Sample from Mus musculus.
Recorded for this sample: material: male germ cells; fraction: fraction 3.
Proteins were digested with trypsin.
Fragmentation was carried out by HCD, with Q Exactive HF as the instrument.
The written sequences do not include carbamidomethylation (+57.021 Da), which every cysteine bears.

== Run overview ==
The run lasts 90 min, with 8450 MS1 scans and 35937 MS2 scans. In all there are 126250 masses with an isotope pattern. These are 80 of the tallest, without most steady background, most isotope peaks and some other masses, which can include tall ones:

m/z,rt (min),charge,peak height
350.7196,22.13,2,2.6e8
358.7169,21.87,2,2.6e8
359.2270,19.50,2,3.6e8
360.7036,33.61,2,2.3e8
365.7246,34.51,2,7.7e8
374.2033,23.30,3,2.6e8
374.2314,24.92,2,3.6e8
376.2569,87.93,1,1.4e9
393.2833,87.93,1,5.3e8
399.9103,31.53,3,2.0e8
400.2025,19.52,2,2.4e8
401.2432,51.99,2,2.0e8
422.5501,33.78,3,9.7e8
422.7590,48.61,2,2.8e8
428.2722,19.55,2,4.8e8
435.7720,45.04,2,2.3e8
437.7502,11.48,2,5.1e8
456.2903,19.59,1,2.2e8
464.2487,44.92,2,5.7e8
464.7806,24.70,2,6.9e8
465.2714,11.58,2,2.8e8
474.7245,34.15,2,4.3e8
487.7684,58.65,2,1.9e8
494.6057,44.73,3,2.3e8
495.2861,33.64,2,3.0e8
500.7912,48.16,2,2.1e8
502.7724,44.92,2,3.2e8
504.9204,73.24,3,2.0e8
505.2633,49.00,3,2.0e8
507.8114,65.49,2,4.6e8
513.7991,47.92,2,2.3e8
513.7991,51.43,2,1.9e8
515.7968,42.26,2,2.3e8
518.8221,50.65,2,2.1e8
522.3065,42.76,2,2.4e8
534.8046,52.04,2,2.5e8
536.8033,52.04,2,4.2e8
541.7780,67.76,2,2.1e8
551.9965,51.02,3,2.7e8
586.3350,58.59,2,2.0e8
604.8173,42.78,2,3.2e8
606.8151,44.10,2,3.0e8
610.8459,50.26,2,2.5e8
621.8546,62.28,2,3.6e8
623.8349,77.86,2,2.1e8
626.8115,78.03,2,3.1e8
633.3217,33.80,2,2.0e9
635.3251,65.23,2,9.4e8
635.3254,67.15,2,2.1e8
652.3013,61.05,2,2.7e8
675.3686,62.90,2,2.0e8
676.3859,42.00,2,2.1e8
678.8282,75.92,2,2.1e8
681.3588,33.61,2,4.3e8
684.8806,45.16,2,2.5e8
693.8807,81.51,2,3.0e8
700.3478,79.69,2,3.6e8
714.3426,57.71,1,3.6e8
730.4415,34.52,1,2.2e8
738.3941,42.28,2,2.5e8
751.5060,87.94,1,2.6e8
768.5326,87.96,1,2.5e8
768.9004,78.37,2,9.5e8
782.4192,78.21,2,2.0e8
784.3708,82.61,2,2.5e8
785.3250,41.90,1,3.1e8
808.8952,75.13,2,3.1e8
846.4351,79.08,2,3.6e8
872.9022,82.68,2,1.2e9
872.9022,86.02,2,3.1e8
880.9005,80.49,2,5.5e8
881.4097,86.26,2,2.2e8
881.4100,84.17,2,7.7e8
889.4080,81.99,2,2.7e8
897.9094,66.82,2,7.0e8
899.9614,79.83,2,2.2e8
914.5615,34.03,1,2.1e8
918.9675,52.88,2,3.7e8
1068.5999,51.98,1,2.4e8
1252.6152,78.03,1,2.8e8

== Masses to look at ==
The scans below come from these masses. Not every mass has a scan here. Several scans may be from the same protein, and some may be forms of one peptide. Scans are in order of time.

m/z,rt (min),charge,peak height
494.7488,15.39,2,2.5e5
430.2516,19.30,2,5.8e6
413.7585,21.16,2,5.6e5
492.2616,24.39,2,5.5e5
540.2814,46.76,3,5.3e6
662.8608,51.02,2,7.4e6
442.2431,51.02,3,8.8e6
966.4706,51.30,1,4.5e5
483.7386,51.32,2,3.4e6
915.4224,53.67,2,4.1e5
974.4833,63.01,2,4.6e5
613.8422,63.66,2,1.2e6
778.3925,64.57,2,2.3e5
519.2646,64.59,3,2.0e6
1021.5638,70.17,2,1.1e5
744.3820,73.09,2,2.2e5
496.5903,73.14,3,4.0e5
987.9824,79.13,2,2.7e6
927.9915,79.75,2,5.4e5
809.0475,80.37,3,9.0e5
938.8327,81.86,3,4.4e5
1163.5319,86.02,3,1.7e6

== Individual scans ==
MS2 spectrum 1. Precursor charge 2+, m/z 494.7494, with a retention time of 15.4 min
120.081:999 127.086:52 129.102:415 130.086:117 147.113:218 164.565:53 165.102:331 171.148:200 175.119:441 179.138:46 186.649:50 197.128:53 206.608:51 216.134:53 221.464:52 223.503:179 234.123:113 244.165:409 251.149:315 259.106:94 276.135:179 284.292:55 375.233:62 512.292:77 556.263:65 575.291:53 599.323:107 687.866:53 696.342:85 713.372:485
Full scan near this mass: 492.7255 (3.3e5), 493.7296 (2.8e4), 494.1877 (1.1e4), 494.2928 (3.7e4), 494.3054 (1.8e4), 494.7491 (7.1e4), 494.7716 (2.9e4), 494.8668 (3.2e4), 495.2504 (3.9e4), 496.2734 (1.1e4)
Ion assignments:
120.081	F immonium
175.119	y1
259.106	b2-NH3
276.135	b2
375.233	y3
512.292	y4
599.323	y5
696.342	y6-NH3
713.372	y6
Possible sequences:
  FQNSHSLR (confident, 99%)
From: MKIAA0218 protein (Tatdn2, Q571H2)

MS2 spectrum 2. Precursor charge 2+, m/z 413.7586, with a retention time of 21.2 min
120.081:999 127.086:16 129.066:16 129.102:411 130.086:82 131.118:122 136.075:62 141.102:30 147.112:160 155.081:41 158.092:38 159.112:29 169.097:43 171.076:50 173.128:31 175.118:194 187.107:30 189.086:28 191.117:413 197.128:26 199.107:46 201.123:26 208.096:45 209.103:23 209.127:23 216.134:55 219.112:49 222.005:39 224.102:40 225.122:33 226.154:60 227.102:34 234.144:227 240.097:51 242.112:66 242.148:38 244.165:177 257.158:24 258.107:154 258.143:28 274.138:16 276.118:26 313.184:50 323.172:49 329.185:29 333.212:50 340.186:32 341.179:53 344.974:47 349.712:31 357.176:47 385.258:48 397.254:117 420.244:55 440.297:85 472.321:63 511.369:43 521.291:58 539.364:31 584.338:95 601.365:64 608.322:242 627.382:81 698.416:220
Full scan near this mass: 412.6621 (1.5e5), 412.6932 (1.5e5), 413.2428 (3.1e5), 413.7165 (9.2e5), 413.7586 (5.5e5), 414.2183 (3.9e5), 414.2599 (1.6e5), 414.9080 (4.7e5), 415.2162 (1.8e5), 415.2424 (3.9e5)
Ion assignments:
158.092	y1-NH3
175.118	y1
209.127	b2-NH3
226.154	b2
349.712	y6²⁺
472.321	y4
584.338	y5-NH3
601.365	y5
698.416	y6
Possible sequences:
  KPELLAR (possible, 45%)
  KPEILAR (possible, 45%)
The I/L forms fit the peaks equally well.
From: Nesprin-3 (Syne3, Q4FZC9) (or a close relative)

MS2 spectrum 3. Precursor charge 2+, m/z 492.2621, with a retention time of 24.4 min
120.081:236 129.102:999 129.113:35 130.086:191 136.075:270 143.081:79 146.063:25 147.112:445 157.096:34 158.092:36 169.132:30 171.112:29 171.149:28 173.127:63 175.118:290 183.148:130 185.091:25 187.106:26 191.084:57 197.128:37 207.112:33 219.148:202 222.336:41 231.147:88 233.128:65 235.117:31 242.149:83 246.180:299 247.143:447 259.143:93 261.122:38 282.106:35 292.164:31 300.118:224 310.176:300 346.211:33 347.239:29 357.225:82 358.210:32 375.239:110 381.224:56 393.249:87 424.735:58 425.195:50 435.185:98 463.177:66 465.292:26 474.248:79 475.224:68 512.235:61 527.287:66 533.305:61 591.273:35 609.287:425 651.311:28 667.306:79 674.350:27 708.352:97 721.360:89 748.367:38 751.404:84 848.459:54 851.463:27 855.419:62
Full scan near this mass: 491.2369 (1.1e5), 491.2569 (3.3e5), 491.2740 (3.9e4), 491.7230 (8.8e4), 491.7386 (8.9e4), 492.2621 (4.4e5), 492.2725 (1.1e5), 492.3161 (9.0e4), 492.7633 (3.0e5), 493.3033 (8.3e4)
Ion assignments:
120.081	F immonium
129.102	y1-H2O
130.086	y1-NH3
136.075	Y immonium
147.112	y1
259.143	b2-NH3
282.106	int(PSD-H2O)
292.164	y2-H2O
300.118	int(PSD)
310.176	y2
347.239	a3
357.225	b3-H2O
358.210	b3-NH3
375.239	b3
512.235	y4
591.273	y5-H2O
609.287	y5
674.350	b6
708.352	y6
855.419	y7
Possible sequences:
  KFVPSDYK (confident, 99%)
From: MKIAA0218 protein (Tatdn2, Q571H2)

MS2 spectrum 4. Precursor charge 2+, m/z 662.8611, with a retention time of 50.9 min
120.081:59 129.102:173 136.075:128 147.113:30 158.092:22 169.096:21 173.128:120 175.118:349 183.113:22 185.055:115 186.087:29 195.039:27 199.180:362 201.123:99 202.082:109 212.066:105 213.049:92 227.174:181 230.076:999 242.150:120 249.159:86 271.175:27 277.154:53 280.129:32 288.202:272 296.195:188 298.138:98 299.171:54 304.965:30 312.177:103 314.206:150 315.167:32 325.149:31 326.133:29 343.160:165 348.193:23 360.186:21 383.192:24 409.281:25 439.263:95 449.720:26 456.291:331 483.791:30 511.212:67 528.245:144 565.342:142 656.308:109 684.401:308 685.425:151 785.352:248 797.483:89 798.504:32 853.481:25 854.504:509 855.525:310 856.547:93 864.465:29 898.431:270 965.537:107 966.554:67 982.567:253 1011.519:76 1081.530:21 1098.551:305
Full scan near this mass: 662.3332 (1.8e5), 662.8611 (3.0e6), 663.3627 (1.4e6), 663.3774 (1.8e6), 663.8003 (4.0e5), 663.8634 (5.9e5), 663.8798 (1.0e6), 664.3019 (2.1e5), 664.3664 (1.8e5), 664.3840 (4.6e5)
Ion assignments:
158.092	y1-NH3
175.118	y1
199.180	a2
227.174	b2
296.195	b3-H2O
312.177	y2
314.206	b3
409.281	b4-H2O
449.720	y7²⁺
656.308	y5
785.352	y6
898.431	y7
1011.519	y8
1081.530	y9-NH3
1098.551	y9
Possible sequences:
  LLSLLEQSEHR (confident, 99%)
From: BRCA1-A complex subunit RAP80 (Uimc1, Q5U5Q9)

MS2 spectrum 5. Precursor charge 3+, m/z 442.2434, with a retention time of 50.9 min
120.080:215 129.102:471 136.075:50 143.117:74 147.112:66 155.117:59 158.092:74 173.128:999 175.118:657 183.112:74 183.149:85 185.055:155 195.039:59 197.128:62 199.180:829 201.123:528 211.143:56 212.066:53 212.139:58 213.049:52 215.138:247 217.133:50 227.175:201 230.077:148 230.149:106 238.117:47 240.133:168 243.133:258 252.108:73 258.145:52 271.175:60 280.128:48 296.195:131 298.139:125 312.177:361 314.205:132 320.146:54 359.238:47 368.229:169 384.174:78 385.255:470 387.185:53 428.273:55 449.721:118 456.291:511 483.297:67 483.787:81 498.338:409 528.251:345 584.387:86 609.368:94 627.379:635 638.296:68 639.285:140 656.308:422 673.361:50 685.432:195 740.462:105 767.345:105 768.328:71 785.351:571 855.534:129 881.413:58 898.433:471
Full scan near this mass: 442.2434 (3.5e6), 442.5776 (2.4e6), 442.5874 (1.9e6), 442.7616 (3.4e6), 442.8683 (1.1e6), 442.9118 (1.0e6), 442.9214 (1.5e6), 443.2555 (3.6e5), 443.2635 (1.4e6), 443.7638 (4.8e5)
Same neutral mass as scan 4, in a different charge state and at about the same time. Recurring here: that scan's b2, b3, y1, y2, y5, y6, y7 and y7²⁺.
Ion assignments:
158.092	y1-NH3
175.118	y1
199.180	a2
227.175	b2
296.195	b3-H2O
312.177	y2
314.205	b3
320.146	y5-NH3²⁺
384.174	y6-H2O²⁺
449.721	y7²⁺
528.251	y4
638.296	y5-H2O
639.285	y5-NH3
656.308	y5
767.345	y6-H2O
768.328	y6-NH3
785.351	y6
881.413	y7-NH3
898.433	y7
Possible sequences:
  LLSLLEQSEHR (confident, 99%)
From: BRCA1-A complex subunit RAP80 (Uimc1, Q5U5Q9)

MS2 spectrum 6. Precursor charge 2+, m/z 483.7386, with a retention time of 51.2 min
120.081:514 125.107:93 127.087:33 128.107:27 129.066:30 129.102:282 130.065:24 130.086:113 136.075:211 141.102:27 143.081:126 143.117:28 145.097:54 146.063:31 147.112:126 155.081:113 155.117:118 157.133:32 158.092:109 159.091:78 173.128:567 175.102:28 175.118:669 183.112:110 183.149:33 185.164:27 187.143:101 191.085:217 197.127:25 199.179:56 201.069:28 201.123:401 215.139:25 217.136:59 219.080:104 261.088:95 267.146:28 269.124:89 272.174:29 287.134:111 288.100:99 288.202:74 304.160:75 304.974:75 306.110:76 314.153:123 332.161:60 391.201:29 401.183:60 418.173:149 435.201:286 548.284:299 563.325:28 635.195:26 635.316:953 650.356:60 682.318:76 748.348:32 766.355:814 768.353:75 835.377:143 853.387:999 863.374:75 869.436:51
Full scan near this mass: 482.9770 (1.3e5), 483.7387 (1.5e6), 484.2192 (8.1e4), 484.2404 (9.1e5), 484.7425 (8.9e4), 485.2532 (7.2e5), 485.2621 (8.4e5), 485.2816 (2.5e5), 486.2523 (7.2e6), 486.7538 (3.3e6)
Ion assignments:
158.092	y1-NH3
173.128	a2
175.118	y1
183.112	b2-H2O
191.085	int(SM-CO)
201.069	int(SM-H2O)
201.123	b2
219.080	int(SM)
261.088	int(ME)
287.134	y2-NH3
288.100	int(SMS-H2O)
304.160	y2
306.110	int(SMS)
314.153	b3-H2O
332.161	b3
401.183	b4-H2O
418.173	y3-NH3
435.201	y3
548.284	y4
635.316	y5
748.348	y6-H2O
766.355	y6
835.377	y7-H2O
853.387	y7
Possible sequences:
  LSMSLMER (confident, 99%)
From: Nucleoporin NUP188 (Nup188, Q6ZQH8)

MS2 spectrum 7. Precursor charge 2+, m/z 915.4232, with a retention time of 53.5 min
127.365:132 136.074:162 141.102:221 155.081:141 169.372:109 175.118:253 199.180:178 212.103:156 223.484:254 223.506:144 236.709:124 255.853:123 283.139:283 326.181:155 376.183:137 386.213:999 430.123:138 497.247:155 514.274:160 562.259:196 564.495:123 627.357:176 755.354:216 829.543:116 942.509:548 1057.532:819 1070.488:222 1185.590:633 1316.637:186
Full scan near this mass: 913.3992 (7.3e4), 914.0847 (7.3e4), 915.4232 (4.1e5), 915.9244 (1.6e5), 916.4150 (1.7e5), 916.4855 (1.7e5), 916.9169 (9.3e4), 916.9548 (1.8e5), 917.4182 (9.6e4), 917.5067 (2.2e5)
Ion assignments:
141.102	a2
155.081	int(PG)
175.118	y1
212.103	int(PN)
283.139	b4
386.213	y3
497.247	y4-NH3
514.274	y4
627.357	y5
942.509	y8
1057.532	y9
1185.590	y10
1316.637	y11
Possible sequences:
  APGGACMQN(deam)AMLLQPNR (confident, 99%)
From: ADP-ribosylhydrolase ARH1 (Adprh, P54923)

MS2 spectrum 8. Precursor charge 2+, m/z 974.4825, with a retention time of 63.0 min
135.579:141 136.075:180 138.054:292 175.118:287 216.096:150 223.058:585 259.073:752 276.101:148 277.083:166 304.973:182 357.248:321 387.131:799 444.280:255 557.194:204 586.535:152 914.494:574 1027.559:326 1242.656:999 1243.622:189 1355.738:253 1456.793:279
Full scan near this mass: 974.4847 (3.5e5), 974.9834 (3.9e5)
Ion assignments:
216.096	int(QS)
259.073	b2-H2O
276.101	int(M(ox)Q)
277.083	b2
357.248	y3
387.131	b3-H2O
444.280	y4
914.494	y8
1027.559	y9
1242.656	y11
1355.738	y12
1456.793	y13
Possible sequences:
  EM(ox)QSTLSQLNLNESPIK (confident, 99%)
From: BRCA1-A complex subunit RAP80 (Uimc1, Q5U5Q9)

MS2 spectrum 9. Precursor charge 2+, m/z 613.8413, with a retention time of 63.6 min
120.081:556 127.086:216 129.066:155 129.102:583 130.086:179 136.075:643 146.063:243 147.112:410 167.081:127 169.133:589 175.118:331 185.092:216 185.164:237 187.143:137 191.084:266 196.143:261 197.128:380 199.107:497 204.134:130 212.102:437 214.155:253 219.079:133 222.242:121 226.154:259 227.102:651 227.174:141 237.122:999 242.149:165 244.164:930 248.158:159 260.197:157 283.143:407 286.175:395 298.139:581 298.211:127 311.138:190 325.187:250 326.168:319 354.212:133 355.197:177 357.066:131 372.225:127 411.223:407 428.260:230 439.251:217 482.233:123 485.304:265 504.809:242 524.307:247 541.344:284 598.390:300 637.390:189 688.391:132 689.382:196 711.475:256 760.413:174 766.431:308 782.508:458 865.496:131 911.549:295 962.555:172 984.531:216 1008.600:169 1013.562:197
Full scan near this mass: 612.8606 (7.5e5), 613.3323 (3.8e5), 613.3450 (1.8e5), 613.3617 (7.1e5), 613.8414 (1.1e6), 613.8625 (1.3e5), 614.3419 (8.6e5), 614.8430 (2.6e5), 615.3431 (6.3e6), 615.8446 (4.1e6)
Ion assignments:
129.102	y1-H2O
130.086	y1-NH3
147.112	y1
191.084	a2
219.079	b2
226.154	y2-H2O
244.164	y2
298.139	int(PEA)
298.211	int(ALI)
354.212	y3-H2O
355.197	y3-NH3
372.225	y3
411.223	int(PEAL)
485.304	y4
504.809	y9²⁺
524.307	int(PEALI)
598.390	y5
637.390	int(PEALIL)
711.475	y6
782.508	y7
911.549	y8
1008.600	y9
Possible sequences:
  MSPEALILQPK (confident, 99%)
From: TBC1 domain family member 22A (Tbc1d22a, Q8R5A6)

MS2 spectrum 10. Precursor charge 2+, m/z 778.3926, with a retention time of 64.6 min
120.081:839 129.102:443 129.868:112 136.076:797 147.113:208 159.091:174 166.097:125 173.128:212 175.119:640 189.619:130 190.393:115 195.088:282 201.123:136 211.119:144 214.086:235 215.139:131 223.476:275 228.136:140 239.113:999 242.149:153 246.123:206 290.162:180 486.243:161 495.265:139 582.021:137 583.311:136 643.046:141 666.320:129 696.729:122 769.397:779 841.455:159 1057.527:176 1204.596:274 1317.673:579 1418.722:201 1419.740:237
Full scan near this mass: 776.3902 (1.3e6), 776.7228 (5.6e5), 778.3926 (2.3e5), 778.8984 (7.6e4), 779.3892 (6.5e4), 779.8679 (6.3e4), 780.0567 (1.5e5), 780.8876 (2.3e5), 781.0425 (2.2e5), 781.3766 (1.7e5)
Ion assignments:
120.081	F immonium
175.119	y1
211.119	a2
215.139	int(TL)
239.113	b2
486.243	y4
769.397	precursor-H2O²⁺
841.455	y7
1057.527	y9
1204.596	y10
1317.673	y11
1418.722	y12
Possible sequences:
  HTLFSELLESSHR (confident, 99%)
From: Neuroblastoma amplified sequence (Nbas, E9Q411)

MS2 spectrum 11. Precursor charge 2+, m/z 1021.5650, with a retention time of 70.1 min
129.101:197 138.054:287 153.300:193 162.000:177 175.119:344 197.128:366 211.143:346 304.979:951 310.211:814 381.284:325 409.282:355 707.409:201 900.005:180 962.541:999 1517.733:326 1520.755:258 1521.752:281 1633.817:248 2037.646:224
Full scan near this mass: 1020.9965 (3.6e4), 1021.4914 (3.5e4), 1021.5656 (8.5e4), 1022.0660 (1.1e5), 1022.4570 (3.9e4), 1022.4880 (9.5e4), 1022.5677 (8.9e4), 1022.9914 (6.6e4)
Ion assignments:
175.119	y1
197.128	b2
211.143	int(PI)
310.211	b3
381.284	a4
409.282	b4
707.409	y6
962.541	y9
1520.755	y14
1521.752	y14+i
Possible sequences:
  VPIVIQDDSLPTGPPPQIR (probable, 90%)
From: SUZ RNA-binding domain-containing (Szrd1, Q6NXN1)

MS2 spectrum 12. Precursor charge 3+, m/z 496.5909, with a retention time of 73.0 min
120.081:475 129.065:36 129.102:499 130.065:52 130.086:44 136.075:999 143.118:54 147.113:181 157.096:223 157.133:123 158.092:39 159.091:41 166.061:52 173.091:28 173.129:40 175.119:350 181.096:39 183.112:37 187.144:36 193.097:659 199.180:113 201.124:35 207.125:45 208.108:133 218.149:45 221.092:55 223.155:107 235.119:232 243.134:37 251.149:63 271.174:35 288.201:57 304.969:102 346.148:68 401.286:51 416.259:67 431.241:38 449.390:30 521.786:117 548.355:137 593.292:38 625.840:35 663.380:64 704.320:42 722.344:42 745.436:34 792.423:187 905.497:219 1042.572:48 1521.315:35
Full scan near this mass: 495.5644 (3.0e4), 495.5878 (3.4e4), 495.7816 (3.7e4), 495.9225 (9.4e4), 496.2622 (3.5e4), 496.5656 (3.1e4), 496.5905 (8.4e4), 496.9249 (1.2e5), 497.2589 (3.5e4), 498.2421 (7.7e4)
Ion assignments:
120.081	F immonium
136.075	Y immonium
158.092	y1-NH3
175.119	y1
193.097	a2
207.125	int(PH-CO)
221.092	b2
223.155	int(HL-CO)
235.119	int(PH)
243.134	int(LE)
251.149	int(HL)
271.174	y2-NH3
288.201	y2
401.286	y3
521.786	y8²⁺
548.355	y4
663.380	y5
792.423	y6
1042.572	y8
Possible sequences:
  GYQPHLEDFLLR (confident, 99%)
From: Gamma-tubulin complex component 6 (Tubgcp6, G5E8P0)

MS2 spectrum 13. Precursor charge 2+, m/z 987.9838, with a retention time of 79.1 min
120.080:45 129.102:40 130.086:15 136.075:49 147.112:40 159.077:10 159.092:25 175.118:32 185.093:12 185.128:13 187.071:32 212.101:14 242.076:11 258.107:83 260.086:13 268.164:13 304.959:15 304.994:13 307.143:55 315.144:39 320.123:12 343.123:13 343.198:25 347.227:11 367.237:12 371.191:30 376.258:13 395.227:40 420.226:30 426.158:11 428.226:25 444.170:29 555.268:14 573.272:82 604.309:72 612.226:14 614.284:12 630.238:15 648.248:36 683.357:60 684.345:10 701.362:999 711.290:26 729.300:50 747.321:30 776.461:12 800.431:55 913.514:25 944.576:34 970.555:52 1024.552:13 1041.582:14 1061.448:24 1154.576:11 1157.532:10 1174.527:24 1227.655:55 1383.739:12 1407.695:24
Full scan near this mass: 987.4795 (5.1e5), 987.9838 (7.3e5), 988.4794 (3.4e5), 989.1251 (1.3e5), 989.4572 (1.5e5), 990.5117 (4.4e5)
Ion assignments:
129.102	y1-H2O
130.086	y1-NH3
147.112	y1
159.077	int(GT)
159.092	W immonium
185.093	int(PS)
187.071	int(EG)
242.076	b3-H2O
260.086	b3
307.143	y2
315.144	int(WQ)
343.123	b4-H2O
395.227	int(PPSL)
420.226	y3
428.226	int(WQL)
444.170	b5-H2O
604.309	y5
630.238	b7-H2O
648.248	b7
683.357	y6-H2O
684.345	y6-NH3
701.362	y6
729.300	b8-H2O
747.321	b8
800.431	y7
913.514	y8
1024.552	y9-NH3
1041.582	y9
1061.448	b10
1174.527	b11
1227.655	y10
1383.739	y12
Possible sequences:
  DSGTTEGVWQLVPPSLCK selected as M+1 (confident, 99%)
From: BRCA1-A complex subunit RAP80 (Uimc1, Q5U5Q9)

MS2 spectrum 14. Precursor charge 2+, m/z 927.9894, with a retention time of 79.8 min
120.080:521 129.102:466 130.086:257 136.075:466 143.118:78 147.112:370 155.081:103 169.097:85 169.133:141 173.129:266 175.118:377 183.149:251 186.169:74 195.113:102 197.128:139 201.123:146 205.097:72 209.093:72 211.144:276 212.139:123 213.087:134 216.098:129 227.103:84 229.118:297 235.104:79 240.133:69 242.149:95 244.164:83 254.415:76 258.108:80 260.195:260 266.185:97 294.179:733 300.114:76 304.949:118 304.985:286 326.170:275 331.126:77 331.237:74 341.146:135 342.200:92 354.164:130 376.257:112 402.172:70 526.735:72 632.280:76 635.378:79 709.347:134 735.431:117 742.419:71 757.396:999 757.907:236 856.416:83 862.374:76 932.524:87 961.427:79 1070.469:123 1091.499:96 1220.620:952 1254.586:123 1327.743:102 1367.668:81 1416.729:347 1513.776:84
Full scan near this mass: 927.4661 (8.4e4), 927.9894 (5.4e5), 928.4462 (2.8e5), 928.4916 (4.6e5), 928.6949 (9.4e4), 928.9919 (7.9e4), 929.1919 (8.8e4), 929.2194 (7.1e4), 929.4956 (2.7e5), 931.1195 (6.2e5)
Ion assignments:
120.080	F immonium
129.102	y1-H2O
130.086	y1-NH3
147.112	y1
201.123	a2
229.118	b2
242.149	int(GLA)
260.195	y2
294.179	int(PPV)
326.170	int(DLP)
331.237	y3
342.200	b3
635.378	b6
735.431	y7
757.396	y15²⁺
1220.620	y12
1416.729	y14
1513.776	y15
Possible sequences:
  LDLPPVPDSADFSGLAIK (probable, 90%)
From: Gamma-tubulin complex component 6 (Tubgcp6, G5E8P0)

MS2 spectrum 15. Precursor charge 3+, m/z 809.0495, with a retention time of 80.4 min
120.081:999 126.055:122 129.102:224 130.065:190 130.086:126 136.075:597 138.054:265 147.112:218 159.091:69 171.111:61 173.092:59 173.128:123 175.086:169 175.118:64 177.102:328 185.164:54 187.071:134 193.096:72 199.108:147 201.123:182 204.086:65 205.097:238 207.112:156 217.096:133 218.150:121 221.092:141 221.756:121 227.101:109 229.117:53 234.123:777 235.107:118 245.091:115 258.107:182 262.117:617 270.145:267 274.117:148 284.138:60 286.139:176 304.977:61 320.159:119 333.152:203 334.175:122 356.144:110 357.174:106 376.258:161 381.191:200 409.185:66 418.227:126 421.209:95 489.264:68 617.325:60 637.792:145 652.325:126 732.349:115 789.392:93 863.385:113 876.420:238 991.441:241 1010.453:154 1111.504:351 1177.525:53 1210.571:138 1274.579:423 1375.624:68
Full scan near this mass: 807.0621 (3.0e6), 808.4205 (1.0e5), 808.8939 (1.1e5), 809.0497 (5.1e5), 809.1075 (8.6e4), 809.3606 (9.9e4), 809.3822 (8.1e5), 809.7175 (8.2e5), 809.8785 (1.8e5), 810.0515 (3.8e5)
Ion assignments:
120.081	F immonium
129.102	y1-H2O
130.086	y1-NH3
136.075	Y immonium
147.112	y1
159.091	W immonium
171.111	int(LG)
187.071	int(GE)
193.096	int(GY-CO)
199.108	int(TP)
201.123	y2-NH3
218.150	y2
221.092	int(GY)
229.117	int(EV)
234.123	a2
245.091	b2-NH3
258.107	int(AGE)
262.117	b2
284.138	int(PW)
286.139	int(GEV)
320.159	int(GYV)
333.152	b3
334.175	int(LGY)
357.174	int(AGEV)
421.209	int(GYVT)
637.792	y11²⁺
652.325	y6
789.392	y7
876.420	y8
991.441	y9
1177.525	y10
1274.579	y11
1375.624	y12
Possible sequences:
  NFAGEVLGYVTPWN(deam)SHGYDVAK (confident, 98%)
From: Chitinase domain-containing protein 1 (Chid1, Q922Q9)

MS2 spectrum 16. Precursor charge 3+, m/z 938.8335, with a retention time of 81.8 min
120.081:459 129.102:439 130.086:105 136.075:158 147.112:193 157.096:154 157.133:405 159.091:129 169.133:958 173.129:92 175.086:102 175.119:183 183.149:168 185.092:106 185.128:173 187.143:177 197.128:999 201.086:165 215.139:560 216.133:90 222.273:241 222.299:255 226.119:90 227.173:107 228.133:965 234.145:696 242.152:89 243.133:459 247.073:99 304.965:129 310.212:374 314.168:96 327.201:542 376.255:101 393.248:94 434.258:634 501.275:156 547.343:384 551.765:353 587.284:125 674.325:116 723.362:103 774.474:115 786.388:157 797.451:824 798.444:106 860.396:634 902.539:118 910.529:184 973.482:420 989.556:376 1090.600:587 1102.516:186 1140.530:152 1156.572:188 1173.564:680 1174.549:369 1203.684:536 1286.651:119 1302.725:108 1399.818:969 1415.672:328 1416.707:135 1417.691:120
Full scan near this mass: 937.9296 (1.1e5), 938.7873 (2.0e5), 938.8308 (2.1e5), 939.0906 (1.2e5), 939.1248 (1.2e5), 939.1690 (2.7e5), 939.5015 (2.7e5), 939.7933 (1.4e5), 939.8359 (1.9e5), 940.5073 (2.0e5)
Ion assignments:
129.102	y1-H2O
130.086	y1-NH3
147.112	y1
157.133	int(AL-CO)
185.128	int(AL)
187.143	a2
197.128	b2-H2O
201.086	int(EA)
215.139	b2
216.133	y2-H2O
227.173	int(IL)
228.133	int(NI)
234.145	y2
243.133	int(LE)
310.212	int(PVL)
314.168	int(ALE)
434.258	y4
547.343	y5
551.765	b10²⁺
587.284	b11²⁺
674.325	b6
774.474	y7
860.396	b8
902.539	y8
973.482	b9
989.556	y9
1090.600	y10
1102.516	b10
1173.564	b11
1203.684	y11
1286.651	b12
1399.818	y13
1415.672	b13
Possible sequences:
  LTDKSEDALEALEPVLTSQNILSISK (confident, 99%)
From: Neuroblastoma amplified sequence (Nbas, E9Q411)

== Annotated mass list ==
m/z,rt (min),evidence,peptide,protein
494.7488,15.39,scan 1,FQNSHSLR,Tatdn2
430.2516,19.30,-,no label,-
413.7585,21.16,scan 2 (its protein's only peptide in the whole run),KPELLAR (I or L uncertain),Syne3 (or a close relative) (rests on one peptide)
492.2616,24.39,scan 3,KFVPSDYK,Tatdn2
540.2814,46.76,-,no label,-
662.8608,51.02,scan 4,LLSLLEQSEHR,Uimc1
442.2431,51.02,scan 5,LLSLLEQSEHR,Uimc1
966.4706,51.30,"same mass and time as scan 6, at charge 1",LSMSLMER,Nup188
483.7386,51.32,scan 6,LSMSLMER,Nup188
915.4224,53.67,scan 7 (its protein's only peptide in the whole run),APGGACMQN(deam)AMLLQPNR,Adprh (rests on one peptide)
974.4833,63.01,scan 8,EM(ox)QSTLSQLNLNESPIK,Uimc1
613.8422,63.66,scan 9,MSPEALILQPK,Tbc1d22a
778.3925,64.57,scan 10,HTLFSELLESSHR,Nbas
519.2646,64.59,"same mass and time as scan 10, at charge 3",HTLFSELLESSHR,Nbas
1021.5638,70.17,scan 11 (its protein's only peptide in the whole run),VPIVIQDDSLPTGPPPQIR,Szrd1 (rests on one peptide)
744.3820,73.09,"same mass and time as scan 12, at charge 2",GYQPHLEDFLLR,Tubgcp6
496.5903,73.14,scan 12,GYQPHLEDFLLR,Tubgcp6
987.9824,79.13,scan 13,DSGTTEGVWQLVPPSLCK selected as M+1,Uimc1
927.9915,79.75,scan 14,LDLPPVPDSADFSGLAIK,Tubgcp6
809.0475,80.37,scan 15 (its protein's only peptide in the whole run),NFAGEVLGYVTPWN(deam)SHGYDVAK,Chid1 (rests on one peptide)
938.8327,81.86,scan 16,LTDKSEDALEALEPVLTSQNILSISK,Nbas
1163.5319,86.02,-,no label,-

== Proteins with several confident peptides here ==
- Scans 1 and 3: 2 peptides of MKIAA0218 protein (Tatdn2, Q571H2). These scans cover residues 477-484 and 679-686 of its 796 residues.
- Scans 4, 5, 8 and 13: 3 peptides of BRCA1-A complex subunit RAP80 (Uimc1, Q5U5Q9). These scans cover residues 149-166, 635-645 and 676-692 of its 727 residues.
- Scans 10 and 16: 2 peptides of Neuroblastoma amplified sequence (Nbas, E9Q411). These scans cover residues 1788-1813 and 2142-2154 of its 2356 residues.
- Scans 12 and 14: 2 peptides of Gamma-tubulin complex component 6 (Tubgcp6, G5E8P0). These scans cover residues 230-247 and 1748-1759 of its 1769 residues.